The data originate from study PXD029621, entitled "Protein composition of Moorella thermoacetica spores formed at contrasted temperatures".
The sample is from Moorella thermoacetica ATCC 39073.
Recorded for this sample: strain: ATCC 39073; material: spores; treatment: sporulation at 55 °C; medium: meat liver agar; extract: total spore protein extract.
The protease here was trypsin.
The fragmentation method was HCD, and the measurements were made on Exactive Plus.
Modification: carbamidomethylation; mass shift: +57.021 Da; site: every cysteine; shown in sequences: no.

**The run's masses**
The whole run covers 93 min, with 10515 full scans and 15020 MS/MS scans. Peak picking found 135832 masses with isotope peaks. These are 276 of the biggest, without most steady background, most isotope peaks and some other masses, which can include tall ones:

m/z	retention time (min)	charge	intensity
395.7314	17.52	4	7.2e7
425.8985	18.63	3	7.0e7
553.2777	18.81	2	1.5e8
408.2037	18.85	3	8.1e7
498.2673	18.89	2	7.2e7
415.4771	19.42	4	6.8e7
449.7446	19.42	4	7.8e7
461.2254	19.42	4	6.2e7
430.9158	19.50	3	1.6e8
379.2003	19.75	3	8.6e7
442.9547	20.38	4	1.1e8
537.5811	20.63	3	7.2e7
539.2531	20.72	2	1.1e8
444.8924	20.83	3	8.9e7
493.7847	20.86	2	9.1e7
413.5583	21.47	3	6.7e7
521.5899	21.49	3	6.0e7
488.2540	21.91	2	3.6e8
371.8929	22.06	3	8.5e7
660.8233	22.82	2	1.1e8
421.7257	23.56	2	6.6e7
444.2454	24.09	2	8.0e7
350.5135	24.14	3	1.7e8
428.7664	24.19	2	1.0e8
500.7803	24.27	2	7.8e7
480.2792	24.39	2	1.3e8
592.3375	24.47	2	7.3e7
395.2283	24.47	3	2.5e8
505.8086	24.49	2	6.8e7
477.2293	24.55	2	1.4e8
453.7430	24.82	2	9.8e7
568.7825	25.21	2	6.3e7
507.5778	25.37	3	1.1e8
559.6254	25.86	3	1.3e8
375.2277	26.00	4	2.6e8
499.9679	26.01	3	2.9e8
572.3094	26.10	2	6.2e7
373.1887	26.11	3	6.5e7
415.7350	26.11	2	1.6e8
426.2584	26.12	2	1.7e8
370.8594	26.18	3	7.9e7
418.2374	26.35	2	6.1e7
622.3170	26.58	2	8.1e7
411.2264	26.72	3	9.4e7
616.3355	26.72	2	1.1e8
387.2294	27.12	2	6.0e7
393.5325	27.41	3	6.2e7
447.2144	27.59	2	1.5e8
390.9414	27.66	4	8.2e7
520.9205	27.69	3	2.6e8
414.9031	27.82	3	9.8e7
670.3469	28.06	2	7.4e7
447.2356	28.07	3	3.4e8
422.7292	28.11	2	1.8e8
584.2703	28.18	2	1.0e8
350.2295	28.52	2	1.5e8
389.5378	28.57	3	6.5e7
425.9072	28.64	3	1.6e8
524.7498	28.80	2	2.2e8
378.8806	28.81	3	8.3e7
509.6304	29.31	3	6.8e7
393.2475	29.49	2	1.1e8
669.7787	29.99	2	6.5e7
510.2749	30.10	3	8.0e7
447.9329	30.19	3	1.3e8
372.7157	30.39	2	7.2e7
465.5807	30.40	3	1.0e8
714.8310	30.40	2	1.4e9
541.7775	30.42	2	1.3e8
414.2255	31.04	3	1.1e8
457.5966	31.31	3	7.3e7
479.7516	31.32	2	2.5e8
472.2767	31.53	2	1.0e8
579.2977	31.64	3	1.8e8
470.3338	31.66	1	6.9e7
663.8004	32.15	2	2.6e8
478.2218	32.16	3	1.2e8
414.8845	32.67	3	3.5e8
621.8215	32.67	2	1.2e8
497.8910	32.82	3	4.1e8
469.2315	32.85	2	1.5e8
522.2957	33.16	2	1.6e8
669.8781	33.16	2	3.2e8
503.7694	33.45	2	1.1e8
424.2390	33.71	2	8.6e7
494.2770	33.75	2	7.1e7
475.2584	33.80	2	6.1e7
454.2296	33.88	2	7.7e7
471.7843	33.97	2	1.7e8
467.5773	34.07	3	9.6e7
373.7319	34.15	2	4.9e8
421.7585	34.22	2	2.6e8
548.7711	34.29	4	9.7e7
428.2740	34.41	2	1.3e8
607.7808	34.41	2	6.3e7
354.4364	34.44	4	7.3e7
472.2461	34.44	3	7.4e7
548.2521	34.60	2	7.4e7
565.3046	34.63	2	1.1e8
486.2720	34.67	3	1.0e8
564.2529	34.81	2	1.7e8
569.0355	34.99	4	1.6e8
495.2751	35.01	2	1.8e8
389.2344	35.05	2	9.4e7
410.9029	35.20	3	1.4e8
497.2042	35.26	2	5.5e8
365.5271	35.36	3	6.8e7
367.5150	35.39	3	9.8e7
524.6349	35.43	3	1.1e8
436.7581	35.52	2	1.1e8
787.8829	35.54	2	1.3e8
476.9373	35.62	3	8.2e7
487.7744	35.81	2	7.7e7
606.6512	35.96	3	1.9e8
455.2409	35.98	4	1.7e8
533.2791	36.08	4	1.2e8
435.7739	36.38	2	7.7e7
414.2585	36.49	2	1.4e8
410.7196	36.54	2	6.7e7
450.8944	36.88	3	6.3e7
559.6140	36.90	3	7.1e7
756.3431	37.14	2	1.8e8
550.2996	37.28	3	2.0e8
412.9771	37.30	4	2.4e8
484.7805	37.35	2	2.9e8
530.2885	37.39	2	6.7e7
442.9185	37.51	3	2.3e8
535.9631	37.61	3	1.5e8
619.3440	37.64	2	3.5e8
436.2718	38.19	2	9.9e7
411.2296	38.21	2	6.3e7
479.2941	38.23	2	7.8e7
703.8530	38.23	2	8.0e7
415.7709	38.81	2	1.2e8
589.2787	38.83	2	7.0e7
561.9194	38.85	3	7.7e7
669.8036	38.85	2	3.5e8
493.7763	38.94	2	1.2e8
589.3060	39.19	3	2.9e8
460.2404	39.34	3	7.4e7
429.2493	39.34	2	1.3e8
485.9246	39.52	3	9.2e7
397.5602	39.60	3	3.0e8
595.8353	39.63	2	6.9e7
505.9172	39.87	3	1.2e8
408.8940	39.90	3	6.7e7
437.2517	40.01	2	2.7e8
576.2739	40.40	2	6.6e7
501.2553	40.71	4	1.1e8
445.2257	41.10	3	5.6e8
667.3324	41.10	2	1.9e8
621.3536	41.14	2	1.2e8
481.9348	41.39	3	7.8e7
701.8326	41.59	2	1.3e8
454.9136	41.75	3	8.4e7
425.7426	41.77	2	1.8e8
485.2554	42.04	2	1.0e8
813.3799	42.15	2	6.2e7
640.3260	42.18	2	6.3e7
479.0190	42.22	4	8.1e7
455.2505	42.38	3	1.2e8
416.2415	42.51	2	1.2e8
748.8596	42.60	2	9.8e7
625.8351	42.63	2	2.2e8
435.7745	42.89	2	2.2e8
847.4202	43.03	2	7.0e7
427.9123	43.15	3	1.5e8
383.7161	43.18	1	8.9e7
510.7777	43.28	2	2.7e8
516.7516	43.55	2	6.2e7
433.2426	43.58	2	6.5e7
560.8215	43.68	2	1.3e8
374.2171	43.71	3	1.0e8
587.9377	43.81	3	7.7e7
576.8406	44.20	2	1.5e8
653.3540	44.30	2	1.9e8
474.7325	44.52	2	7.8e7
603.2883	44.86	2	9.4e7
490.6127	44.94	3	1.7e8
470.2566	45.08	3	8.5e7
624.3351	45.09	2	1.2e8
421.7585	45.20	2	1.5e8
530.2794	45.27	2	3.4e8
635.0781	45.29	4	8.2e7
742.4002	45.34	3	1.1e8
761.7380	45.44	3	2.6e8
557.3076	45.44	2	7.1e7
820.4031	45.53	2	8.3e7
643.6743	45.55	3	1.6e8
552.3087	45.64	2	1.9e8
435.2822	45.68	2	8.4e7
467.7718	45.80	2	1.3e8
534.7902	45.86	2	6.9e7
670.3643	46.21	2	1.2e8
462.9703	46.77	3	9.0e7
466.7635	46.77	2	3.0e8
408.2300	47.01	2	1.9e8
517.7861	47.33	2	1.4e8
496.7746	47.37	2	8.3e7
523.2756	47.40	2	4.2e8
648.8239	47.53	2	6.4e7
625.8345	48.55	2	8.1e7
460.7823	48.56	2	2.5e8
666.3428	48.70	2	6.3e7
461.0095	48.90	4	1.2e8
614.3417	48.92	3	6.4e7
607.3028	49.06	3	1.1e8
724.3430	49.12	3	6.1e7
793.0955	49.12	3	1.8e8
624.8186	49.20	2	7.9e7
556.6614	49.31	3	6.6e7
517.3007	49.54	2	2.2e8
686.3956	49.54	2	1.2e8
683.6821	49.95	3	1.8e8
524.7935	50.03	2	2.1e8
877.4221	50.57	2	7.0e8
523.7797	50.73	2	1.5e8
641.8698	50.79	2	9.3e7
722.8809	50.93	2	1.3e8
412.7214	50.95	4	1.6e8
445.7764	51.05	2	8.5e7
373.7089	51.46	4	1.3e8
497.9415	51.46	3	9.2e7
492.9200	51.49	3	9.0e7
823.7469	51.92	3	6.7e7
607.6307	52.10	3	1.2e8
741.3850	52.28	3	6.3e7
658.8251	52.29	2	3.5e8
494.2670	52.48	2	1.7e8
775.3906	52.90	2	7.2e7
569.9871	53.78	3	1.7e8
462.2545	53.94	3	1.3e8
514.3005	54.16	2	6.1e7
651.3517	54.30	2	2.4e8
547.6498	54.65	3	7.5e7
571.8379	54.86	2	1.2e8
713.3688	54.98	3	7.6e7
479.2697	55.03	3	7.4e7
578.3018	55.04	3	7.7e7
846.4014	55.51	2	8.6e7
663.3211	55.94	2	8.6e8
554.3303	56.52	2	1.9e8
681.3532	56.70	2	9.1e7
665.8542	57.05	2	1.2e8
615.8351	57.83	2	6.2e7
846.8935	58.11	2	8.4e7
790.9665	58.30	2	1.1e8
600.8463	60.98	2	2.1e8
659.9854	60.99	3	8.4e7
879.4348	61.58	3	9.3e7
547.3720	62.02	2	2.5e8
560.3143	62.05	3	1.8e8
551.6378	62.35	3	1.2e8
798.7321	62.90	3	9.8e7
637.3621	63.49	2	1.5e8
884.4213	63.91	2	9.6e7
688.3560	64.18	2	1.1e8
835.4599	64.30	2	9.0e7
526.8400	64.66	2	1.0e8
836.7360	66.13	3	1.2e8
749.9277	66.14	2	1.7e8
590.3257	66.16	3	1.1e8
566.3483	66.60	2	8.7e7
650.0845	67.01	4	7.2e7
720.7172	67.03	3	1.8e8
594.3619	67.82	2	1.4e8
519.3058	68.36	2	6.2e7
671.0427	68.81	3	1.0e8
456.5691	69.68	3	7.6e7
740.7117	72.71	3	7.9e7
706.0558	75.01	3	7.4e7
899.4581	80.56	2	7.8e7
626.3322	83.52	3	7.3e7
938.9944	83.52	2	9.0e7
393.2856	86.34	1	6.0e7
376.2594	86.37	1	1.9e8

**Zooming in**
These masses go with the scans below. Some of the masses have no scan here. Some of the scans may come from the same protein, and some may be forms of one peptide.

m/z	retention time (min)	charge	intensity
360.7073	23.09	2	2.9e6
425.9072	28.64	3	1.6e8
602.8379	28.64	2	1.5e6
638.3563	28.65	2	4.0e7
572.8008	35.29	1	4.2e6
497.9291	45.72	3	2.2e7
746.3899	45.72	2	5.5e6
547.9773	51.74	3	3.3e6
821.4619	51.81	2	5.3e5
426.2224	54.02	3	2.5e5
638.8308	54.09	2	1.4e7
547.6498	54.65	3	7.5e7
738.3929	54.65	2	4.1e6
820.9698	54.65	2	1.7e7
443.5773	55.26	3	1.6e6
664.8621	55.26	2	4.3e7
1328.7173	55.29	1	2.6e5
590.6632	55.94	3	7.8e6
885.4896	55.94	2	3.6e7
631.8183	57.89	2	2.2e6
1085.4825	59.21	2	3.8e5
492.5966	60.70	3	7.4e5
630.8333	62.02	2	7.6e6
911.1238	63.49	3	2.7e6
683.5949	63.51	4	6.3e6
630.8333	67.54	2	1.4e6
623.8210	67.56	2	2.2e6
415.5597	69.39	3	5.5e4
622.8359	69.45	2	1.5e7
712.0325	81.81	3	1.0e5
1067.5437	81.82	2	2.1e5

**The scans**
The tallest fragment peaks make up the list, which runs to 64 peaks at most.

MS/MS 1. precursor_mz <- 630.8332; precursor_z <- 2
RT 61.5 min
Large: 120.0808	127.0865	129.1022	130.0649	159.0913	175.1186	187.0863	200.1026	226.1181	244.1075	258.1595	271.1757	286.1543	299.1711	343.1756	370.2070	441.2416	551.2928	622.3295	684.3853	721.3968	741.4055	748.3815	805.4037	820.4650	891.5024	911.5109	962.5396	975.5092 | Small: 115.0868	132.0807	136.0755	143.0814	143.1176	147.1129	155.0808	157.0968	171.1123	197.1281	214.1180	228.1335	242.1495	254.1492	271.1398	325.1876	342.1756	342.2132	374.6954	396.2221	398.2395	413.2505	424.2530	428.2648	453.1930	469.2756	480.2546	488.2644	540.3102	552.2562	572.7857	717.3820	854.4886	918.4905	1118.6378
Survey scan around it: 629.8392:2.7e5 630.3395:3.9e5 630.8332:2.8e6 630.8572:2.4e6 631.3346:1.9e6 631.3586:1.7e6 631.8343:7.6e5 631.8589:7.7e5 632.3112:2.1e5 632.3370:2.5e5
Assignments: 175.1186 (y1), 453.1930 (y3), 552.2562 (y4), 748.3815 (y6), 374.6954 (y6²⁺), 805.4037 (y7), 918.4905 (y8), 975.5092 (y9), 286.1543 (b2), 343.1756 (b3), 488.2644 (y4-CH4SO), 684.3853 (y6-CH4SO), 741.4055 (y7-CH4SO), 854.4886 (y8-CH4SO), 911.5109 (y9-CH4SO), 572.7857 (y10-NH3²⁺), 258.1595 (a2), 228.1335 (internal GIG), 254.1492 (internal GPV), 325.1876 (internal GIGP), 159.0913 (immonium W)
Leading candidate: VWGIGPVVM[Oxidation]MR (0.50) / VWGIGPVVMM[Oxidation]R (0.45)
Likely co-fragmented peptide: AAGVAAVVAASFAR/2 at m/z 630.86, with 143.0814 (b2), 200.1026 (b3), 299.1711 (b4), 370.2070 (b5), 441.2416 (b6), 480.2546 (y4), 540.3102 (b7), 551.2928 (y5), 622.3295 (y6), 721.3968 (y7), 820.4650 (y8), 891.5024 (y9), 962.5396 (y10)

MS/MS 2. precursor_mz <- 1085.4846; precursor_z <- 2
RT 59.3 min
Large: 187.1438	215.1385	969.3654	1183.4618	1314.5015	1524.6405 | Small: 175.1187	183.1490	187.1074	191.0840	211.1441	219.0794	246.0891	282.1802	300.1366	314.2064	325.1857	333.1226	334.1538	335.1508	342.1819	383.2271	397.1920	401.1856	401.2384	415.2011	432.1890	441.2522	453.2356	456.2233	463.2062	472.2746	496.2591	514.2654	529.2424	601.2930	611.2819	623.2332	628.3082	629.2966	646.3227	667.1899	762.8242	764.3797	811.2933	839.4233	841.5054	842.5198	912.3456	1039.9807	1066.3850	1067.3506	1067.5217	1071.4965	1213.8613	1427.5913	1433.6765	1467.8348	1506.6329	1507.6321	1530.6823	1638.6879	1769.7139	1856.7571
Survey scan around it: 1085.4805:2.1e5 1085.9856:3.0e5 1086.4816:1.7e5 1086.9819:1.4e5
Assignments: 175.1187 (y1), 335.1508 (y2), 463.2062 (y4), 623.2332 (y5), 811.2933 (y7), 912.3456 (y8), 969.3654 (y9), 1183.4618 (y11), 1314.5015 (y12), 1427.5913 (y13), 1524.6405 (y14), 762.8242 (y14²⁺), 1638.6879 (y15), 1769.7139 (y16), 1856.7571 (y17), 215.1385 (b2), 314.2064 (b3), 401.2384 (b4), 646.3227 (b6), 1066.3850 (y10-H2O), 1506.6329 (y14-H2O), 383.2271 (b4-H2O), 514.2654 (b5-H2O), 628.3082 (b6-H2O), 629.2966 (b6-NH3), 839.4233 (b8-NH3), 1530.6823 (b15-NH3), 187.1438 (a2), 183.1490 (internal PI-CO), 187.1074 (internal VS), 191.0840 (internal SM-CO), 211.1441 (internal PI), 219.0794 (internal SM), 246.0891 (internal MN), 325.1857 (internal NPI), 333.1226 (internal SMN), 342.1819 (internal PIM), 432.1890 (internal VSMN), 441.2522 (internal PIMV), 456.2233 (internal MNPI), 1507.6321 (y14-H2O 13C)
Leading candidate: TIVSMNPIMVDGTGMCGACR (0.99)

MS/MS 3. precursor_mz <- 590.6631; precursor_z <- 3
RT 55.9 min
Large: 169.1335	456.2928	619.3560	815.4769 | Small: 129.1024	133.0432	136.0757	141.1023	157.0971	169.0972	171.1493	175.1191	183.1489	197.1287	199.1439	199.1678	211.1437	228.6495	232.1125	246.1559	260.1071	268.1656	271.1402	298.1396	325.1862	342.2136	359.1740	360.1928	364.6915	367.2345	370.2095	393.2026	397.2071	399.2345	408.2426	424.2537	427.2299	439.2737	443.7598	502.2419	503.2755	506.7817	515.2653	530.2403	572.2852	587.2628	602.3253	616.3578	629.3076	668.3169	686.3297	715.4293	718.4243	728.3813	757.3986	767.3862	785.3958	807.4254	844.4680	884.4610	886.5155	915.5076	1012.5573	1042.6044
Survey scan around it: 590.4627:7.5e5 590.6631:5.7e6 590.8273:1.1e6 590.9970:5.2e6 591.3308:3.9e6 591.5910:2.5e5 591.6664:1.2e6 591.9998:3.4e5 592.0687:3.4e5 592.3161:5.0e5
Assignments: 175.1191 (y1), 246.1559 (y2), 456.2928 (y4), 228.6495 (y4²⁺), 619.3560 (y5), 718.4243 (y6), 815.4769 (y7), 408.2426 (y7²⁺), 886.5155 (y8), 443.7598 (y8²⁺), 1042.6044 (y10), 199.1439 (b2), 359.1740 (b3), 515.2653 (b5), 572.2852 (b6), 629.3076 (b7), 728.3813 (b8), 785.3958 (b9), 884.4610 (b10), 342.2136 (y3-NH3), 602.3253 (y5-NH3), 767.3862 (b9-H2O), 171.1493 (a2), 757.3986 (a9), 129.1024 (internal VG-CO), 141.1023 (internal AP-CO), 157.0971 (internal VG), 169.0972 (internal AP), 169.1335 (internal PV-CO), 183.1489 (internal PI-CO), 197.1287 (internal PV), 211.1437 (internal PI), 232.1125 (internal VC-CO), 260.1071 (internal VC), 268.1656 (internal VAP), 271.1402 (internal VGGG), 325.1862 (internal GVAP), 360.1928 (internal PVY), 367.2345 (internal VAPV), 133.0432 (immonium C(cam)), 136.0757 (immonium Y)
Leading candidate: VVCVGGGVGVAPVYPIAR (0.99)

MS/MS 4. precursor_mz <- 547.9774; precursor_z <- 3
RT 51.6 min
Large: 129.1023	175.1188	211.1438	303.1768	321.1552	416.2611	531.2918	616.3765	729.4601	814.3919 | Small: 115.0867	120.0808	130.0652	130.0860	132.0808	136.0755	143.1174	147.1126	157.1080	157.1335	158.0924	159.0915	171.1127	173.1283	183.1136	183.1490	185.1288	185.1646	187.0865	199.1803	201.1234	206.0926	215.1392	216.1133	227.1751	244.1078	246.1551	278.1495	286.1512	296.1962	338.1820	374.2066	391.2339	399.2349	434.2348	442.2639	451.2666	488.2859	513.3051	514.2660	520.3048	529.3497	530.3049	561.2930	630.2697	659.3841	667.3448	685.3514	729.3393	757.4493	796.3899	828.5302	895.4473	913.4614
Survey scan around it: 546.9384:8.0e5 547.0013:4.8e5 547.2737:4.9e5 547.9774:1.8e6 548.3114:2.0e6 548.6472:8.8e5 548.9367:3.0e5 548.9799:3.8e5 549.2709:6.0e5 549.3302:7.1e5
Assignments: 175.1188 (y1), 246.1551 (y2), 303.1768 (y3), 416.2611 (y4), 529.3497 (y5), 616.3765 (y6), 729.4601 (y7), 828.5302 (y8), 185.1288 (b2), 442.2639 (b4), 513.3051 (b5), 685.3514 (b7), 814.3919 (b8), 913.4614 (b9), 157.1080 (y1-H2O), 158.0924 (y1-NH3), 286.1512 (y3-NH3), 399.2349 (y4-NH3), 296.1962 (b3-NH3), 667.3448 (b7-H2O), 796.3899 (b8-H2O), 895.4473 (b9-H2O), 157.1335 (a2), 143.1174 (internal IG-CO), 171.1127 (internal IG), 173.1283 (internal IS-CO), 183.1136 (internal IS-H2O), 199.1803 (internal II-CO), 201.1234 (internal IS), 227.1751 (internal II)
Leading candidate: ALKEAGN[Deamidated]EVISIIGAR (0.99)

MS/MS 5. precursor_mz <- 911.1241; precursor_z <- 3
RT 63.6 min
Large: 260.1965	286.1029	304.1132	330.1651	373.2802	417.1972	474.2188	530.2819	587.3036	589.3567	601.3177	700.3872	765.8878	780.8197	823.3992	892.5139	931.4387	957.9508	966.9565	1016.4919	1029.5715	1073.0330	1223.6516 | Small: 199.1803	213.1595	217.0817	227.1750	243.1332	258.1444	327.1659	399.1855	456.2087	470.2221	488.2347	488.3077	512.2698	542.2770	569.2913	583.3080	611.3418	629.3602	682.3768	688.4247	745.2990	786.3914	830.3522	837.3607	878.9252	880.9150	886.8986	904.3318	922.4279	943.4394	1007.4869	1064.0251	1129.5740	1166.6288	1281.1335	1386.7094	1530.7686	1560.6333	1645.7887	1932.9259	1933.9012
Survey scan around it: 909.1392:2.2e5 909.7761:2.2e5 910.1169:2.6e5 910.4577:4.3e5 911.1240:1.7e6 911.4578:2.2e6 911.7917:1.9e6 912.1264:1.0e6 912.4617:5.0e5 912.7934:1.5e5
Assignments: 260.1965 (y2), 373.2802 (y3), 488.3077 (y4), 589.3567 (y5), 688.4247 (y6), 892.5139 (y8), 1029.5715 (y9), 1166.6288 (y10), 1223.6516 (y11), 1386.7094 (y12), 1530.7686 (y14), 765.8878 (y14²⁺), 1645.7887 (y15), 823.3992 (y15²⁺), 880.9150 (y16²⁺), 931.4387 (y17²⁺), 966.9565 (y18²⁺), 1016.4919 (y19²⁺), 1073.0330 (y20²⁺), 1129.5740 (y21²⁺), 1281.1335 (y24²⁺), 258.1444 (b3), 474.2188 (b5), 587.3036 (b6), 700.3872 (b7), 922.4279 (y17-H2O²⁺), 957.9508 (y18-H2O²⁺), 1007.4869 (y19-H2O²⁺), 1064.0251 (y20-H2O²⁺), 327.1659 (b4-H2O), 456.2087 (b5-H2O), 569.2913 (b6-H2O), 682.3768 (b7-H2O), 199.1803 (internal LL-CO), 213.1595 (internal LV), 217.0817 (internal SE), 227.1750 (internal LL), 243.1332 (internal EL), 286.1029 (internal SSE-H2O), 304.1132 (internal SSE), 330.1651 (internal SEL), 417.1972 (internal SSEL)
Leading candidate: AVSSELLVATDDGSYGHHGFVTDLLK (0.99)

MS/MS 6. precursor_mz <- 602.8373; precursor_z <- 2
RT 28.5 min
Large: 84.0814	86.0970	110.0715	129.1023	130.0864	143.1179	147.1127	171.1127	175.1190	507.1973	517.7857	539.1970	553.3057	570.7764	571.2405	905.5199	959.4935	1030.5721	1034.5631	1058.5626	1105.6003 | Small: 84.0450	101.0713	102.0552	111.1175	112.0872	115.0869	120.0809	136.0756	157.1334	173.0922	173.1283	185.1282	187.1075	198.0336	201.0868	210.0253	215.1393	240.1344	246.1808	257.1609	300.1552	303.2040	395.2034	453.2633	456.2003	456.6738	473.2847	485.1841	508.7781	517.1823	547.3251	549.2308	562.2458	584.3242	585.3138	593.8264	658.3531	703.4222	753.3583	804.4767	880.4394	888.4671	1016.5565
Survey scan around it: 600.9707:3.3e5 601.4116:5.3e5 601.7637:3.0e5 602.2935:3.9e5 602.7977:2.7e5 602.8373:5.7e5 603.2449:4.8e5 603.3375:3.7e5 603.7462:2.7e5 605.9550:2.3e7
Assignments: 147.1127 (y1), 246.1808 (y2), 303.2040 (y3), 547.3251 (y5), 703.4222 (y6), 804.4767 (y7), 905.5199 (y8), 453.2633 (y8²⁺), 1034.5631 (y9), 517.7857 (y9²⁺), 1105.6003 (y10), 553.3057 (y10²⁺), 171.1127 (b2), 300.1552 (b3), 658.3531 (b6), 959.4935 (b9), 1058.5626 (b10), 129.1023 (y1-H2O), 130.0864 (y1-NH3), 1016.5565 (y9-H2O), 508.7781 (y9-H2O²⁺), 143.1179 (a2), 1030.5721 (a10), 593.8264 (prec-H2O²⁺), 173.0922 (internal AE-CO), 201.0868 (internal AE), 84.0450 (immonium E-H2O), 84.0814 (immonium K-NH3), 102.0552 (immonium E), 112.0872 (immonium R-NH3), 120.0809 (immonium F)
Leading candidate: VAETTRPFGVK (0.99)

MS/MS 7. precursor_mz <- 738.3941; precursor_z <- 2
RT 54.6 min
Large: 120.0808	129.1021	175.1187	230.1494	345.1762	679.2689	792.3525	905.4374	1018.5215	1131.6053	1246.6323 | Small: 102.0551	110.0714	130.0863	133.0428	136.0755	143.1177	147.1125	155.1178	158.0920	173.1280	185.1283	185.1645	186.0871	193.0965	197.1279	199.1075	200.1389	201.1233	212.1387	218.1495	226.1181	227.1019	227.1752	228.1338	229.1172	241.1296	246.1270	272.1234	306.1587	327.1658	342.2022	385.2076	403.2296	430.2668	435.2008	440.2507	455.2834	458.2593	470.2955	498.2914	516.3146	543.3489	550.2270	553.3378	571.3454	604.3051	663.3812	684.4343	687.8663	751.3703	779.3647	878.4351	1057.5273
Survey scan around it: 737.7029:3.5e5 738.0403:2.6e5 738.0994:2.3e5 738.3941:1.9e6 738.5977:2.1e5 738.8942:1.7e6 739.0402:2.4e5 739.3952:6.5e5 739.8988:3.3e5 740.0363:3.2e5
Assignments: 175.1187 (y1), 306.1587 (y2), 435.2008 (y3), 550.2270 (y4), 679.2689 (y5), 792.3525 (y6), 905.4374 (y7), 1018.5215 (y8), 1131.6053 (y9), 1246.6323 (y10), 687.8663 (y11²⁺), 230.1494 (b2), 345.1762 (b3), 458.2593 (b4), 571.3454 (b5), 684.4343 (b6), 158.0920 (y1-NH3), 212.1387 (b2-H2O), 327.1658 (b3-H2O), 440.2507 (b4-H2O), 553.3378 (b5-H2O), 430.2668 (a4), 543.3489 (a5), 201.1233 (internal DL-CO), 227.1752 (internal LL), 229.1172 (internal DL), 342.2022 (internal DLL), 455.2834 (internal DLLL), 470.2955 (internal KDLL), 102.0551 (immonium E)
Leading candidate: TKDLLLLEDEMR (0.99)

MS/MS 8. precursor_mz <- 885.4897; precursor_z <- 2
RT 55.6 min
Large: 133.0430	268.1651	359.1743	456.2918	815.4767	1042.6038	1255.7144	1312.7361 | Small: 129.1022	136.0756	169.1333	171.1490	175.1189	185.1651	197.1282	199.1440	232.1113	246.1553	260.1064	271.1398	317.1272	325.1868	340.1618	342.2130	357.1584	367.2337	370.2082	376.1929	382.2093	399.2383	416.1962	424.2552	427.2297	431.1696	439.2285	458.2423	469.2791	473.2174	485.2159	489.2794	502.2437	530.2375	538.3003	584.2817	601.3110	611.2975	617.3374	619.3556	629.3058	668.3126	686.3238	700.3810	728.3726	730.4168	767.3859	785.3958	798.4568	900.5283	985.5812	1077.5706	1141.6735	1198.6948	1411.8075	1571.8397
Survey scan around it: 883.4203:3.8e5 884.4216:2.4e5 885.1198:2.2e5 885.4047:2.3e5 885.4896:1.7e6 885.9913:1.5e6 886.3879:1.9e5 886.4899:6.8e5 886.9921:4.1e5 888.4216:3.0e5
The same neutral mass as scan 3, in a different charge state and at about the same time. Shared peaks include that scan's b8, b9, y1, y2, y4, y5, y7 and y10.
Assignments: 175.1189 (y1), 246.1553 (y2), 456.2918 (y4), 619.3556 (y5), 815.4767 (y7), 985.5812 (y9), 1042.6038 (y10), 1141.6735 (y11), 1198.6948 (y12), 1255.7144 (y13), 1312.7361 (y14), 1411.8075 (y15), 1571.8397 (y16), 199.1440 (b2), 359.1743 (b3), 458.2423 (b4), 629.3058 (b7), 728.3726 (b8), 785.3958 (b9), 342.2130 (y3-NH3), 798.4568 (y7-NH3), 611.2975 (b7-H2O), 767.3859 (b9-H2O), 171.1490 (a2), 601.3110 (a7), 700.3810 (a8), 169.1333 (internal PV-CO), 197.1282 (internal PV), 232.1113 (internal VC-CO), 260.1064 (internal VC), 268.1651 (internal VAP), 271.1398 (internal VGGG), 317.1272 (internal CVG), 325.1868 (internal GVAP), 367.2337 (internal VAPV), 416.1962 (internal VCVG), 133.0430 (immonium C(cam)), 136.0756 (immonium Y)
Leading candidate: VVCVGGGVGVAPVYPIAR (0.99)

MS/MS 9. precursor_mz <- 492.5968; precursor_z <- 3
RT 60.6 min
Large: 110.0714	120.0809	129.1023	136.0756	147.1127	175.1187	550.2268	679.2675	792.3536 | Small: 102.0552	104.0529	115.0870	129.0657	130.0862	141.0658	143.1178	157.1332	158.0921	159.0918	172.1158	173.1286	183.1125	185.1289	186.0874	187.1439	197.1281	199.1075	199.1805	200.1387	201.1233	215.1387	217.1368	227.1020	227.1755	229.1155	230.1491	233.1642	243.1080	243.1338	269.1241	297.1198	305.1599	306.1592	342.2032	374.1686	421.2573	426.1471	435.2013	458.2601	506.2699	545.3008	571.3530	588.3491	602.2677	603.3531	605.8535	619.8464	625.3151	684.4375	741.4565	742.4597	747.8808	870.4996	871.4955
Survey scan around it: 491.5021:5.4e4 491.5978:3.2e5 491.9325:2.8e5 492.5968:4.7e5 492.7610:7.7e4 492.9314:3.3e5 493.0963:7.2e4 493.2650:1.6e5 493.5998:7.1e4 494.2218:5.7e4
Same neutral mass as scan 7, at another charge, but 6 min later. The peaks in common include scan 7's b2, b4, y1, y2, y3, y4, y5 and y6.
Assignments: 175.1187 (y1), 306.1592 (y2), 435.2013 (y3), 550.2268 (y4), 679.2675 (y5), 792.3536 (y6), 230.1491 (b2), 458.2601 (b4), 158.0921 (y1-NH3), 342.2032 (internal DLL), 102.0552 (immonium E), 104.0529 (immonium M)
Leading candidate: TKDLLLLEDEMR (0.99)

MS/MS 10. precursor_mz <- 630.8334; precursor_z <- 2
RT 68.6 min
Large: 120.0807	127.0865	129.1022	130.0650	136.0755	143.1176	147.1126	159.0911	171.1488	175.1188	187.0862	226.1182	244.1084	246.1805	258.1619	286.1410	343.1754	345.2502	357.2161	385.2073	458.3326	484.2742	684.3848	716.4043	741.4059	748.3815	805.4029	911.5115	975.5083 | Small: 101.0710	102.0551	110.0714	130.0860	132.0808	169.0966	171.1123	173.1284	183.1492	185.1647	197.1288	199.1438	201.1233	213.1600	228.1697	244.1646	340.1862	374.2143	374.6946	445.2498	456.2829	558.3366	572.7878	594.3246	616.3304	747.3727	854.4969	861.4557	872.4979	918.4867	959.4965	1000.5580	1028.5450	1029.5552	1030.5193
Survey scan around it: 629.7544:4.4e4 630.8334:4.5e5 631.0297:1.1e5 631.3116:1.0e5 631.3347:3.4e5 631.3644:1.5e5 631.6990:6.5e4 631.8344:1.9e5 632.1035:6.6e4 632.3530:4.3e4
Assignments: 175.1188 (y1), 748.3815 (y6), 374.6946 (y6²⁺), 805.4029 (y7), 918.4867 (y8), 975.5083 (y9), 343.1754 (b3), 684.3848 (y6-CH4SO), 741.4059 (y7-CH4SO), 911.5115 (y9-CH4SO), 572.7878 (y10-NH3²⁺), 258.1619 (a2), 159.0911 (immonium W)
Leading candidate: VWGIGPVVM[Oxidation]MR (0.60) / VWGIGPVVMM[Oxidation]R (0.35)
Likely co-fragmented peptide: VVPNTPALVGAGVSALAAGAR/3 at m/z 631.03, with 199.1438 (b2), 374.2143 (y4), 445.2498 (y5), 558.3366 (y6), 716.4043 (y8), 872.4979 (y10)

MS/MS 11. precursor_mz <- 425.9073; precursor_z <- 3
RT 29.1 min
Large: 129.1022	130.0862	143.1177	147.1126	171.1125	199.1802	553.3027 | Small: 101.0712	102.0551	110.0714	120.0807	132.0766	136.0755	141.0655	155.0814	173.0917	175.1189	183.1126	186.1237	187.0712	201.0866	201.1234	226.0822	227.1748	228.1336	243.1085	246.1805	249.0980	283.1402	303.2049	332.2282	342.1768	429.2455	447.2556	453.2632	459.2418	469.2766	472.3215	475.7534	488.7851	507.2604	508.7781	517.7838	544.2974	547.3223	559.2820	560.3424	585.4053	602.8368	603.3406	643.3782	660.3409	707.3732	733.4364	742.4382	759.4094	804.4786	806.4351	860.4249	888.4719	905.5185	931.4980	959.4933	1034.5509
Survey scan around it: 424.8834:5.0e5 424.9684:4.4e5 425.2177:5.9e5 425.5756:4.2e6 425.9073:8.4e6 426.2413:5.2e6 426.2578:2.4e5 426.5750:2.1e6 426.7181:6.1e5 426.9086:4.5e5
Against scan 6, this peptide measures about 71.04 Da heavier. The two peak together, so the shorter may have broken off the longer in the ion source. Shared peaks include scan 6's y2, y3, y5, y7, y8, y8²⁺, y9²⁺ and y10²⁺.
Assignments: 147.1126 (y1), 246.1805 (y2), 303.2049 (y3), 547.3223 (y5), 804.4786 (y7), 905.5185 (y8), 453.2632 (y8²⁺), 517.7838 (y9²⁺), 553.3027 (y10²⁺), 602.8368 (y11²⁺), 171.1125 (b2), 129.1022 (y1-H2O), 130.0862 (y1-NH3), 508.7781 (y9-H2O²⁺), 544.2974 (y10-H2O²⁺), 507.2604 (b10-NH3²⁺), 143.1177 (a2), 173.0917 (internal AE-CO), 201.0866 (internal AE), 102.0551 (immonium E), 120.0807 (immonium F), 603.3406 (y11²⁺ 13C)
Leading candidate: AVAETTRPFGVK (0.99)

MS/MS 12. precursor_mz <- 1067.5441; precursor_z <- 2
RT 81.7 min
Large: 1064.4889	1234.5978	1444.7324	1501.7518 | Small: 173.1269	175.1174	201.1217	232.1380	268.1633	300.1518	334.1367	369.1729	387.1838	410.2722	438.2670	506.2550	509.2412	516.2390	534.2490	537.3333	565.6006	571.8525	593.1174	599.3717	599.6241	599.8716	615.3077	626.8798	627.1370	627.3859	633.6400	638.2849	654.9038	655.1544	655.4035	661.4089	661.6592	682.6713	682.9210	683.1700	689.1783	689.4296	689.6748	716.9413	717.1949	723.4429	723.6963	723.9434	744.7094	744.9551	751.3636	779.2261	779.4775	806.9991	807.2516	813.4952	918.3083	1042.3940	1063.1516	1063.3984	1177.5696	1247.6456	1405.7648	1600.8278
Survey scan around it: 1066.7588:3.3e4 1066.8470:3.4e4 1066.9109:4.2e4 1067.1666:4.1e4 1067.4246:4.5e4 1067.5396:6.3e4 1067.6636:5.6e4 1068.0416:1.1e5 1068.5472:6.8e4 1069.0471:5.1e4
Assignments: 175.1174 (y1), 232.1380 (y2), 509.2412 (y4), 638.2849 (y5), 751.3636 (y6), 1064.4889 (y9), 1177.5696 (y10), 1234.5978 (y11), 1444.7324 (y13), 1501.7518 (y14), 1600.8278 (y15), 201.1217 (b2), 387.1838 (b4), 534.2490 (b5), 369.1729 (b4-H2O), 516.2390 (b5-H2O), 615.3077 (b6-H2O), 173.1269 (a2), 506.2550 (a5), 268.1633 (internal GPL), 300.1518 (internal LAD), 334.1367 (internal ADF)
Leading candidate: SLADFVGPLGLPSEIENYGR (0.99)

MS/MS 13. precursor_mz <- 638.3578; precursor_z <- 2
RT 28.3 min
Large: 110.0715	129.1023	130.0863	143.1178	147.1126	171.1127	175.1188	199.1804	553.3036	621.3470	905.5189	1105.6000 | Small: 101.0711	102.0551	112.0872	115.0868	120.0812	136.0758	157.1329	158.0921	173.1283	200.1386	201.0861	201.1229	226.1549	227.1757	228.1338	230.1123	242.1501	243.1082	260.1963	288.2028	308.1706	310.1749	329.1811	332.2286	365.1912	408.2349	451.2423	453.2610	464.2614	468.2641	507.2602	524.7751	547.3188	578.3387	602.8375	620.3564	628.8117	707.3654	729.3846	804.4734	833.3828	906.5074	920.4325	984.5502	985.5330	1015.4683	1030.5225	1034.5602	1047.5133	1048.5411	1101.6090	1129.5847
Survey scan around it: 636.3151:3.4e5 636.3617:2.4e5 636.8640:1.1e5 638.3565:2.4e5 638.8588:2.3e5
The same neutral mass as scan 11, at another charge. The peaks in common include that scan's b2, y1, y5, y7, y8, y8²⁺, y10²⁺ and y11²⁺.
Assignments: 147.1126 (y1), 547.3188 (y5), 804.4734 (y7), 905.5189 (y8), 453.2610 (y8²⁺), 1034.5602 (y9), 1105.6000 (y10), 553.3036 (y10²⁺), 602.8375 (y11²⁺), 171.1127 (b2), 242.1501 (b3), 729.3846 (b7), 365.1912 (b7²⁺), 1030.5225 (b10), 1129.5847 (b11), 129.1023 (y1-H2O), 130.0863 (y1-NH3), 507.2602 (b10-NH3²⁺), 143.1178 (a2), 1101.6090 (a11), 102.0551 (immonium E), 112.0872 (immonium R-NH3), 120.0812 (immonium F)
Leading candidate: AVAETTRPFGVK (0.99)

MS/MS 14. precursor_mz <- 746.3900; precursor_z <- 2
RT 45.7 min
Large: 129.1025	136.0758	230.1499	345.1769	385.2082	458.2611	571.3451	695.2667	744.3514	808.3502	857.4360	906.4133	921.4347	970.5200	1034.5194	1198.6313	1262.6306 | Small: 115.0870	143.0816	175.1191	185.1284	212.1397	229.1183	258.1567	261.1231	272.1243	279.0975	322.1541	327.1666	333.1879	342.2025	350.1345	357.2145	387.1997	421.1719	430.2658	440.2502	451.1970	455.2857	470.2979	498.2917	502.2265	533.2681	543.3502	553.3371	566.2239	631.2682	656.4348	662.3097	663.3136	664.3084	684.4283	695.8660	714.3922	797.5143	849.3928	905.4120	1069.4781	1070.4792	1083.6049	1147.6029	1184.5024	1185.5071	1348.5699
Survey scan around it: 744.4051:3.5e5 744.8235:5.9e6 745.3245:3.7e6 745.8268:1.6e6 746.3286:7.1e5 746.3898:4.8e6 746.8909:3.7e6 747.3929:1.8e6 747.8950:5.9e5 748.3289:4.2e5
Compared with scan 7, the neutral mass is about 15.99 Da heavier. Recurring here: that scan's b2, b3, b4, b5, b6 and y1. Moved by the same mass: that scan's y2 to 322.1541, y3 to 451.1970, y4 to 566.2239, y5 to 695.2667, y6 to 808.3502.
Assignments: 175.1191 (y1), 322.1541 (y2), 451.1970 (y3), 566.2239 (y4), 695.2667 (y5), 808.3502 (y6), 921.4347 (y7), 1034.5194 (y8), 1147.6029 (y9), 1262.6306 (y10), 695.8660 (y11²⁺), 230.1499 (b2), 345.1769 (b3), 458.2611 (b4), 571.3451 (b5), 684.4283 (b6), 797.5143 (b7), 258.1567 (y2-CH4SO), 387.1997 (y3-CH4SO), 502.2265 (y4-CH4SO), 631.2682 (y5-CH4SO), 744.3514 (y6-CH4SO), 857.4360 (y7-CH4SO), 970.5200 (y8-CH4SO), 1083.6049 (y9-CH4SO), 1198.6313 (y10-CH4SO), 212.1397 (b2-H2O), 327.1666 (b3-H2O), 440.2502 (b4-H2O), 553.3371 (b5-H2O), 430.2658 (a4), 543.3502 (a5), 656.4348 (a6), 714.3922 (prec-CH4SO²⁺), 342.2025 (internal DLL), 357.2145 (internal KDL), 455.2857 (internal DLLL), 470.2979 (internal KDLL)
Leading candidate: TKDLLLLEDEM[Oxidation]R (0.99)
Likely co-fragmented peptide: AAYDYGWEAEASR/2 at m/z 744.82, with 143.0816 (b2), 333.1879 (y3), 421.1719 (b4), 533.2681 (y5), 662.3097 (y6), 905.4120 (y8)

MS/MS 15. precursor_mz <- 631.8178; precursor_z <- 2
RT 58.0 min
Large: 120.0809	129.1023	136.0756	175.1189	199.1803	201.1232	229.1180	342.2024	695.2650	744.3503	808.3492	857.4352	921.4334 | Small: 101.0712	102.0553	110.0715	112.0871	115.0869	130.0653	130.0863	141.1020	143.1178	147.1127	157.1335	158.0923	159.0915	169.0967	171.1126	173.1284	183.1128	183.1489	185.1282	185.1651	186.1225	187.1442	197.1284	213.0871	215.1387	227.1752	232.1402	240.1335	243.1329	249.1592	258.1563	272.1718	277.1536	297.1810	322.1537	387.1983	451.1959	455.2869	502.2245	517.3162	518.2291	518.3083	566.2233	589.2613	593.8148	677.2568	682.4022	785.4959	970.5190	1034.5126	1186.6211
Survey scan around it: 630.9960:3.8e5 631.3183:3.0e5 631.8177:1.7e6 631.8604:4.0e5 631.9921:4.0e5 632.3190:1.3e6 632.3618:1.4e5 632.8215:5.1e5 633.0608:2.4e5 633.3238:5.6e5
Compared with scan 14, this peptide measures about 229.14 Da lighter. Shared peaks include scan 14's y1, y2, y3, y4, y5, y6, y7 and y8. Moved by the same mass: that scan's b4 to 229.1180 (b2 here), b5 to 342.2024 (b3 here), b6 to 455.2869 (b4 here).
Assignments: 175.1189 (y1), 322.1537 (y2), 451.1959 (y3), 566.2233 (y4), 695.2650 (y5), 808.3492 (y6), 921.4334 (y7), 1034.5126 (y8), 229.1180 (b2), 342.2024 (b3), 455.2869 (b4), 158.0923 (y1-NH3), 258.1563 (y2-CH4SO), 387.1983 (y3-CH4SO), 502.2245 (y4-CH4SO), 677.2568 (y5-H2O), 744.3503 (y6-CH4SO), 857.4352 (y7-CH4SO), 970.5190 (y8-CH4SO), 201.1232 (a2), 199.1803 (internal LL-CO), 215.1387 (internal LE-CO), 227.1752 (internal LL), 243.1329 (internal LE), 102.0553 (immonium E), 112.0871 (immonium R-NH3)
Leading candidate: DLLLLEDEM[Oxidation]R (0.99)

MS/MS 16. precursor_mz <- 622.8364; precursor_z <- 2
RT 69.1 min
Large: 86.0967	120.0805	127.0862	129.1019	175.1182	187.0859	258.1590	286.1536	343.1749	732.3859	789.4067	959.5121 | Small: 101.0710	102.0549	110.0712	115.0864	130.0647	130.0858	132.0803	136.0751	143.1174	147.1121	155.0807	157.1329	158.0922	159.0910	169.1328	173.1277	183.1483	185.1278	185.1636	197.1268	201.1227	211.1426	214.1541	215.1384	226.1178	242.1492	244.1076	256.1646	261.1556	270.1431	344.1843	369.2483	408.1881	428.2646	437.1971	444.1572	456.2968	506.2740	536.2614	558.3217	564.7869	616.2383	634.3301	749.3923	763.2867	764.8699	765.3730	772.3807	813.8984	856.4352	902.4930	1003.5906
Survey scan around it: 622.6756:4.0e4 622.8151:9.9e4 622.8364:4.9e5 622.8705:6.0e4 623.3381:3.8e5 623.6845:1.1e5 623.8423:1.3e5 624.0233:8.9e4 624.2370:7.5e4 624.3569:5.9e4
Assignments: 175.1182 (y1), 437.1971 (y3), 536.2614 (y4), 732.3859 (y6), 789.4067 (y7), 902.4930 (y8), 959.5121 (y9), 286.1536 (b2), 343.1749 (b3), 158.0922 (y1-NH3), 772.3807 (y7-NH3), 564.7869 (y10-NH3²⁺), 258.1590 (a2), 127.0862 (internal GP-CO), 155.0807 (internal GP), 169.1328 (internal PV-CO), 197.1268 (internal PV), 244.1076 (internal WG), 86.0967 (immonium L/I), 159.0910 (immonium W)
Leading candidate: VWGIGPVVMMR (0.99)

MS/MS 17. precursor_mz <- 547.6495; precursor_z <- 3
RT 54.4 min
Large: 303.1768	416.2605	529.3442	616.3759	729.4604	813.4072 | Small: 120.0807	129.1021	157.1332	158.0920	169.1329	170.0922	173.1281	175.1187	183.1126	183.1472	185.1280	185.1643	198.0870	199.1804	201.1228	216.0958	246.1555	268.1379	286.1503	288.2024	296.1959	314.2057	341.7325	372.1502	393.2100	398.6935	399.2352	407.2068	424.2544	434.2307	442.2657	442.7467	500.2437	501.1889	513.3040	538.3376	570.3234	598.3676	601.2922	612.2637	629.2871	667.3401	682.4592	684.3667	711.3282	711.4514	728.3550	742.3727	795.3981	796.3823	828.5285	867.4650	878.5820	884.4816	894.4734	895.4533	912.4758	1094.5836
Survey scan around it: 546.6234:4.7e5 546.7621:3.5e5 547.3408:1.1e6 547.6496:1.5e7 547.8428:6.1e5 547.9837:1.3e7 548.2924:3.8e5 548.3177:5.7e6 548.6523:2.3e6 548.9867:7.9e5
Compared with scan 4, the neutral mass is about 0.98 Da lighter. Shared peaks include scan 4's y1, y2, y3, y4, y5, y6, y7 and y8. Moved by the same mass: that scan's b7 to 684.3667, b8 to 813.4072, b9 to 912.4758.
Assignments: 175.1187 (y1), 246.1555 (y2), 303.1768 (y3), 416.2605 (y4), 529.3442 (y5), 616.3759 (y6), 729.4604 (y7), 828.5285 (y8), 185.1280 (b2), 442.2657 (b4), 513.3040 (b5), 570.3234 (b6), 684.3667 (b7), 813.4072 (b8), 407.2068 (b8²⁺), 912.4758 (b9), 158.0920 (y1-NH3), 286.1503 (y3-NH3), 399.2352 (y4-NH3), 598.3676 (y6-H2O), 711.4514 (y7-H2O), 296.1959 (b3-NH3), 424.2544 (b4-H2O), 667.3401 (b7-NH3), 795.3981 (b8-H2O), 796.3823 (b8-NH3), 398.6935 (b8-NH3²⁺), 894.4734 (b9-H2O), 895.4533 (b9-NH3), 1094.5836 (b11-H2O), 157.1332 (a2), 884.4816 (a9), 173.1281 (internal IS-CO), 183.1126 (internal IS-H2O), 201.1228 (internal IS), 314.2057 (internal ISI), 372.1502 (internal EAGN)
Leading candidate: ALKEAGNEVISIIGAR (0.99)

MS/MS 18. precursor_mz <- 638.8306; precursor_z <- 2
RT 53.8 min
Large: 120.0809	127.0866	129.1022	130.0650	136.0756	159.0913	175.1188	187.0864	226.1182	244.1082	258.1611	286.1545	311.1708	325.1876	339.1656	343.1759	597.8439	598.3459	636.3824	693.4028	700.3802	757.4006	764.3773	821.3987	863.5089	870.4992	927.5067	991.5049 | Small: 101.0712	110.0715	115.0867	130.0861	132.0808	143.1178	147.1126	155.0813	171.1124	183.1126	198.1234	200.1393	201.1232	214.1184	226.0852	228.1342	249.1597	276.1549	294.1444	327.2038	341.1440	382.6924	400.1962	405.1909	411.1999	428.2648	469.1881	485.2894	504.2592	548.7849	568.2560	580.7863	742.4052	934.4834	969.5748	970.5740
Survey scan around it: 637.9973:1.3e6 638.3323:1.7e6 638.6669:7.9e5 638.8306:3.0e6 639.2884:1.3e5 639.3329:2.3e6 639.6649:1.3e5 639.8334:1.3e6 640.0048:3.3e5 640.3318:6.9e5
Relative to scan 16, the neutral mass is about 31.99 Da heavier. Shared peaks include scan 16's b2, b3 and y1. Moved by the same mass: that scan's y3 to 469.1881, y4 to 568.2560, y6 to 764.3773, y7 to 821.3987, y8 to 934.4834.
Assignments: 175.1188 (y1), 469.1881 (y3), 568.2560 (y4), 764.3773 (y6), 382.6924 (y6²⁺), 821.3987 (y7), 411.1999 (y7²⁺), 934.4834 (y8), 991.5049 (y9), 286.1545 (b2), 343.1759 (b3), 405.1909 (y3-CH4SO), 504.2592 (y4-CH4SO), 700.3802 (y6-CH4SO), 757.4006 (y7-CH4SO), 927.5067 (y9-CH4SO), 580.7863 (y10-NH3²⁺), 258.1611 (a2), 228.1342 (internal GIG), 325.1876 (internal GIGP), 159.0913 (immonium W)
Leading candidate: VWGIGPVVM[Oxidation]M[Oxidation]R (0.99)

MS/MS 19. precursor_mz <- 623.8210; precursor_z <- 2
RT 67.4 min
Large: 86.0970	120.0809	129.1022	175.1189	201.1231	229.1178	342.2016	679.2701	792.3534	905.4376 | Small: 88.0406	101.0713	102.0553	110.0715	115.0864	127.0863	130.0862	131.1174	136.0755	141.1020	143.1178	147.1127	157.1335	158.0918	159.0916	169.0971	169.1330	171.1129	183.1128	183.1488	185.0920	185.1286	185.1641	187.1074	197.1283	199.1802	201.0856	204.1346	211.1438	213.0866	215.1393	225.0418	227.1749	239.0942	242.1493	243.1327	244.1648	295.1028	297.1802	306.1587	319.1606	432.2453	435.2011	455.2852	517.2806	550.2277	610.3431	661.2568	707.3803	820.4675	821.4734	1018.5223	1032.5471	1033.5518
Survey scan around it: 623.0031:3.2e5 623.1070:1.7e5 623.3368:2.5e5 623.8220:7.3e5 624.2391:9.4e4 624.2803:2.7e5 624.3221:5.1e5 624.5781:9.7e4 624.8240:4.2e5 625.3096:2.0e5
Compared with scan 15, the neutral mass is about 15.99 Da lighter. Recurring here: that scan's b2, b3, b4 and y1. Shifted by that mass: scan 15's y2 to 306.1587, y3 to 435.2011, y4 to 550.2277, y5 to 679.2701, y6 to 792.3534.
Assignments: 175.1189 (y1), 306.1587 (y2), 435.2011 (y3), 550.2277 (y4), 679.2701 (y5), 792.3534 (y6), 905.4376 (y7), 1018.5223 (y8), 229.1178 (b2), 342.2016 (b3), 455.2852 (b4), 158.0918 (y1-NH3), 661.2568 (y5-H2O), 88.0406 (a1), 201.1231 (a2), 199.1802 (internal LL-CO), 215.1393 (internal LE-CO), 227.1749 (internal LL), 243.1327 (internal LE), 86.0970 (immonium L/I), 102.0553 (immonium E)
Leading candidate: DLLLLEDEMR (0.99)

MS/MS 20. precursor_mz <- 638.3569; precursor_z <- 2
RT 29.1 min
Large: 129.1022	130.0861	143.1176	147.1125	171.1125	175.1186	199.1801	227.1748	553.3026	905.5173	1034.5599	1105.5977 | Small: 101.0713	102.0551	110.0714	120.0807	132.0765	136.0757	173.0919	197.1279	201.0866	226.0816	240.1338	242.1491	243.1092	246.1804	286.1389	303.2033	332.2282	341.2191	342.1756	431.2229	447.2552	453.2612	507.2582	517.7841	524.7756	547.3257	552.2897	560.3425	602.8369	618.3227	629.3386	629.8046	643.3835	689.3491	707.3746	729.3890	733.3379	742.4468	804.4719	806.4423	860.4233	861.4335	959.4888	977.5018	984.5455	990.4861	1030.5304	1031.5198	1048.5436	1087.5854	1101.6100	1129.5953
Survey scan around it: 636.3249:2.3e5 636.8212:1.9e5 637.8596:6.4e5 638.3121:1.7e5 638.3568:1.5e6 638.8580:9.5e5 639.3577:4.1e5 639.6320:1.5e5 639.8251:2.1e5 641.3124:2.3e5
Same neutral mass as scan 11, at another charge and at about the same time. Recurring here: scan 11's y3, y5, y7, y8, y8²⁺, y9²⁺, y10²⁺ and y11²⁺.
Assignments: 147.1125 (y1), 246.1804 (y2), 303.2033 (y3), 547.3257 (y5), 804.4719 (y7), 905.5173 (y8), 453.2612 (y8²⁺), 1034.5599 (y9), 517.7841 (y9²⁺), 1105.5977 (y10), 553.3026 (y10²⁺), 602.8369 (y11²⁺), 171.1125 (b2), 242.1491 (b3), 729.3890 (b7), 1030.5304 (b10), 1129.5953 (b11), 129.1022 (y1-H2O), 130.0861 (y1-NH3), 1087.5854 (y10-H2O), 507.2582 (b10-NH3²⁺), 143.1176 (a2), 1101.6100 (a11), 173.0919 (internal AE-CO), 201.0866 (internal AE), 102.0551 (immonium E), 120.0807 (immonium F)
Leading candidate: AVAETTRPFGVK (0.99)

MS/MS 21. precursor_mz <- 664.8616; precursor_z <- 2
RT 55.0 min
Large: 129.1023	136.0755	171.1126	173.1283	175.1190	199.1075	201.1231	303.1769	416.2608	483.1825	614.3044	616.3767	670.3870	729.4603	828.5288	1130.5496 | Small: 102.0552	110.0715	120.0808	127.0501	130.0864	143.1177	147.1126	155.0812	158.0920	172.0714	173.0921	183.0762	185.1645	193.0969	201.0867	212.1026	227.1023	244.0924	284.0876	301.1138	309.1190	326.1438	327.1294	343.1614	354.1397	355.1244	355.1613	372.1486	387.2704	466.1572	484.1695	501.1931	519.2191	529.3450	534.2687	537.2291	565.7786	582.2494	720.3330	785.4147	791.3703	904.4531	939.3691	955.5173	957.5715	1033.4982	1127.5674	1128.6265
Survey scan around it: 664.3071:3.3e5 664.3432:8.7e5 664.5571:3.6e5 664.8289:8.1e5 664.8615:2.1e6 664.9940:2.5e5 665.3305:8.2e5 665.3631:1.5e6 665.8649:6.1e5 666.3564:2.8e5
Relative to scan 17, the neutral mass is about 312.22 Da lighter. Recurring here: that scan's y1, y3, y4, y5, y6, y7 and y8. Moved by the same mass: scan 17's b5 to 201.0867 (b2 here), b7 to 372.1486 (b4 here), b8 to 501.1931 (b5 here).
Assignments: 175.1190 (y1), 303.1769 (y3), 416.2608 (y4), 529.3450 (y5), 616.3767 (y6), 729.4603 (y7), 828.5288 (y8), 957.5715 (y9), 1128.6265 (y11), 201.0867 (b2), 372.1486 (b4), 501.1931 (b5), 158.0920 (y1-NH3), 183.0762 (b2-H2O), 354.1397 (b4-H2O), 355.1244 (b4-NH3), 483.1825 (b5-H2O), 484.1695 (b5-NH3), 582.2494 (b6-H2O), 102.0552 (a1), 173.0921 (a2), 143.1177 (internal IG-CO), 171.1126 (internal IG), 172.0714 (internal GN), 173.1283 (internal IS-CO), 201.1231 (internal IS), 244.0924 (internal NE), 301.1138 (internal GNE), 343.1614 (internal NEV)
Leading candidate: EAGNEVISIIGAR (0.99)

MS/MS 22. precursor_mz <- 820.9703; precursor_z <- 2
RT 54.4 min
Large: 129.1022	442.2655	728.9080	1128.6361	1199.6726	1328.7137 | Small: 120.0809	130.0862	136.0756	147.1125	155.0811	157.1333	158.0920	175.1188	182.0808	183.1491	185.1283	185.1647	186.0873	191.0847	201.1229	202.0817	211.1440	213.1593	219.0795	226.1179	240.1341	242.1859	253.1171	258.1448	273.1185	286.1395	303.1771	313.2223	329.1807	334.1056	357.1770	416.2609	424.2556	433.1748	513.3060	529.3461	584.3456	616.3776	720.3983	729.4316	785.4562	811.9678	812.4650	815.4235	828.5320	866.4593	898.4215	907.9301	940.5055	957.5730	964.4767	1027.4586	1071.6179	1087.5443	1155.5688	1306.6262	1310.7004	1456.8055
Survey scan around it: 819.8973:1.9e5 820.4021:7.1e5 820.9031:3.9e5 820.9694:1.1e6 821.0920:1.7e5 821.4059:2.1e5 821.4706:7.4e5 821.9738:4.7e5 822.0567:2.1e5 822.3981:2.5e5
The same neutral mass as scan 17, in a different charge state and at about the same time. Shared peaks include that scan's b4, b5, y1, y3, y4, y5, y6 and y8.
Assignments: 175.1188 (y1), 303.1771 (y3), 416.2609 (y4), 529.3461 (y5), 616.3776 (y6), 828.5320 (y8), 957.5730 (y9), 1071.6179 (y10), 1128.6361 (y11), 1199.6726 (y12), 1328.7137 (y13), 1456.8055 (y14), 728.9080 (y14²⁺), 785.4562 (y15²⁺), 185.1283 (b2), 313.2223 (b3), 442.2655 (b4), 513.3060 (b5), 158.0920 (y1-NH3), 1310.7004 (y13-H2O), 720.3983 (y14-NH3²⁺), 424.2556 (b4-H2O), 157.1333 (a2), 811.9678 (prec-H2O²⁺), 185.1647 (internal VI-CO), 201.1229 (internal IS), 213.1593 (internal VI), 240.1341 (internal KE-H2O), 242.1859 (internal LK), 258.1448 (internal KE), 329.1807 (internal KEA), 812.4650 (prec-H2O²⁺ 13C)
Leading candidate: ALKEAGNEVISIIGAR (0.99)

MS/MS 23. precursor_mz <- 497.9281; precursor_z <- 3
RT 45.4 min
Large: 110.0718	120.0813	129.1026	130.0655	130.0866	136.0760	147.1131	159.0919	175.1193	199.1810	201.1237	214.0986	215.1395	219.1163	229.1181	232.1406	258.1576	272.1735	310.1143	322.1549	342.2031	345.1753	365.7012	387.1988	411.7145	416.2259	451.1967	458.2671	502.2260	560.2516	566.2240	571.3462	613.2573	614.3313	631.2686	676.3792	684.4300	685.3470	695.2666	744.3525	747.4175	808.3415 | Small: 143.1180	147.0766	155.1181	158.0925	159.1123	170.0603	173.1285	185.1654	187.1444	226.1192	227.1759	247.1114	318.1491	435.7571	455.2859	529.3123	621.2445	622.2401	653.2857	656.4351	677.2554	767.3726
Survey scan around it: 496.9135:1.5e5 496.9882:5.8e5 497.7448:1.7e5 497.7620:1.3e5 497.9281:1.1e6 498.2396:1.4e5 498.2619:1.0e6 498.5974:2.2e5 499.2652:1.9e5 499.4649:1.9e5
The same neutral mass as scan 14, in a different charge state and at about the same time. The peaks in common include that scan's b3, b5, b6, y1, y2, y3, y4 and y5.
Assignments: 175.1193 (y1), 322.1549 (y2), 451.1967 (y3), 566.2240 (y4), 695.2666 (y5), 345.1753 (b3), 571.3462 (b5), 684.4300 (b6), 158.0925 (y1-NH3), 258.1576 (y2-CH4SO), 387.1988 (y3-CH4SO), 502.2260 (y4-CH4SO), 631.2686 (y5-CH4SO), 677.2554 (y5-H2O), 744.3525 (y6-CH4SO), 656.4351 (a6), 342.2031 (internal DLL), 455.2859 (internal DLLL)
Leading candidate: TKDLLLLEDEM[Oxidation]R (0.99)

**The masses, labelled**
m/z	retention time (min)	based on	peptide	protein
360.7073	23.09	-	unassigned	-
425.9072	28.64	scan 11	AVAETTRPFGVK	Sulfide dehydrogenase (Flavoprotein) subunit SudB (Q2RIB2)
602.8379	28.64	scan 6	VAETTRPFGVK	Sulfide dehydrogenase (Flavoprotein) subunit SudB (Q2RIB2)
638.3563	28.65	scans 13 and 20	AVAETTRPFGVK	Sulfide dehydrogenase (Flavoprotein) subunit SudB (Q2RIB2)
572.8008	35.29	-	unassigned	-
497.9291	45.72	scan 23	TKDLLLLEDEM[Oxidation]R	Sulfide dehydrogenase (Flavoprotein) subunit SudB (Q2RIB2)
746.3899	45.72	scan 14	TKDLLLLEDEM[Oxidation]R	Sulfide dehydrogenase (Flavoprotein) subunit SudB (Q2RIB2)
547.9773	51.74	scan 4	ALKEAGN[Deamidated]EVISIIGAR	Sulfide dehydrogenase (Flavoprotein) subunit SudB (Q2RIB2)
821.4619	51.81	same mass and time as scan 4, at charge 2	ALKEAGN[Deamidated]EVISIIGAR	Sulfide dehydrogenase (Flavoprotein) subunit SudB (Q2RIB2)
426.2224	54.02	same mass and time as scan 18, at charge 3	VWGIGPVVM[Oxidation]M[Oxidation]R	Sulfide dehydrogenase (Flavoprotein) subunit SudB (Q2RIB2)
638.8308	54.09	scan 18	VWGIGPVVM[Oxidation]M[Oxidation]R	Sulfide dehydrogenase (Flavoprotein) subunit SudB (Q2RIB2)
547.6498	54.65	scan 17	ALKEAGNEVISIIGAR	Sulfide dehydrogenase (Flavoprotein) subunit SudB (Q2RIB2)
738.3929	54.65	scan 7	TKDLLLLEDEMR	Sulfide dehydrogenase (Flavoprotein) subunit SudB (Q2RIB2)
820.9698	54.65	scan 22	ALKEAGNEVISIIGAR	Sulfide dehydrogenase (Flavoprotein) subunit SudB (Q2RIB2)
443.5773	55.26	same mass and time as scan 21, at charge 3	EAGNEVISIIGAR	Sulfide dehydrogenase (Flavoprotein) subunit SudB (Q2RIB2)
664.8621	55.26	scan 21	EAGNEVISIIGAR	Sulfide dehydrogenase (Flavoprotein) subunit SudB (Q2RIB2)
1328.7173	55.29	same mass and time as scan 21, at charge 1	EAGNEVISIIGAR	Sulfide dehydrogenase (Flavoprotein) subunit SudB (Q2RIB2)
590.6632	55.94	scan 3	VVCVGGGVGVAPVYPIAR	Sulfide dehydrogenase (Flavoprotein) subunit SudB (Q2RIB2)
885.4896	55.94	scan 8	VVCVGGGVGVAPVYPIAR	Sulfide dehydrogenase (Flavoprotein) subunit SudB (Q2RIB2)
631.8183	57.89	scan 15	DLLLLEDEM[Oxidation]R	Sulfide dehydrogenase (Flavoprotein) subunit SudB (Q2RIB2)
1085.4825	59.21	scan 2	TIVSMNPIMVDGTGMCGACR	Sulfide dehydrogenase (Flavoprotein) subunit SudB (Q2RIB2)
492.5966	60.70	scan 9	TKDLLLLEDEMR	Sulfide dehydrogenase (Flavoprotein) subunit SudB (Q2RIB2)
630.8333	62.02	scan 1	VWGIGPVVM[Oxidation]MR (site uncertain)	Sulfide dehydrogenase (Flavoprotein) subunit SudB (Q2RIB2)
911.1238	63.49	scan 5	AVSSELLVATDDGSYGHHGFVTDLLK	Sulfide dehydrogenase (Flavoprotein) subunit SudB (Q2RIB2)
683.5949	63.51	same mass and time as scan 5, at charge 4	AVSSELLVATDDGSYGHHGFVTDLLK	Sulfide dehydrogenase (Flavoprotein) subunit SudB (Q2RIB2)
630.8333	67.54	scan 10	VWGIGPVVM[Oxidation]MR (site uncertain)	Sulfide dehydrogenase (Flavoprotein) subunit SudB (Q2RIB2)
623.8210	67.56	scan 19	DLLLLEDEMR	Sulfide dehydrogenase (Flavoprotein) subunit SudB (Q2RIB2)
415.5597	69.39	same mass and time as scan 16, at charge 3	VWGIGPVVMMR	Sulfide dehydrogenase (Flavoprotein) subunit SudB (Q2RIB2)
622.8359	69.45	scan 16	VWGIGPVVMMR	Sulfide dehydrogenase (Flavoprotein) subunit SudB (Q2RIB2)
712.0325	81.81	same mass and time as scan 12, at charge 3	SLADFVGPLGLPSEIENYGR	Sulfide dehydrogenase (Flavoprotein) subunit SudB (Q2RIB2)
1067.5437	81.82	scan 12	SLADFVGPLGLPSEIENYGR	Sulfide dehydrogenase (Flavoprotein) subunit SudB (Q2RIB2)

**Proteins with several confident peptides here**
- Scans 1, 2, 3, 4, 5, 6, 7, 8, 9, 10, 11, 12, 13, 14, 15, 16, 17, 18, 19, 20, 21, 22 and 23: 11 peptides of Sulfide dehydrogenase (Flavoprotein) subunit SudB (Moth_1518, Q2RIB2). These scans cover residues 81-172 and 184-226 of its 279 residues.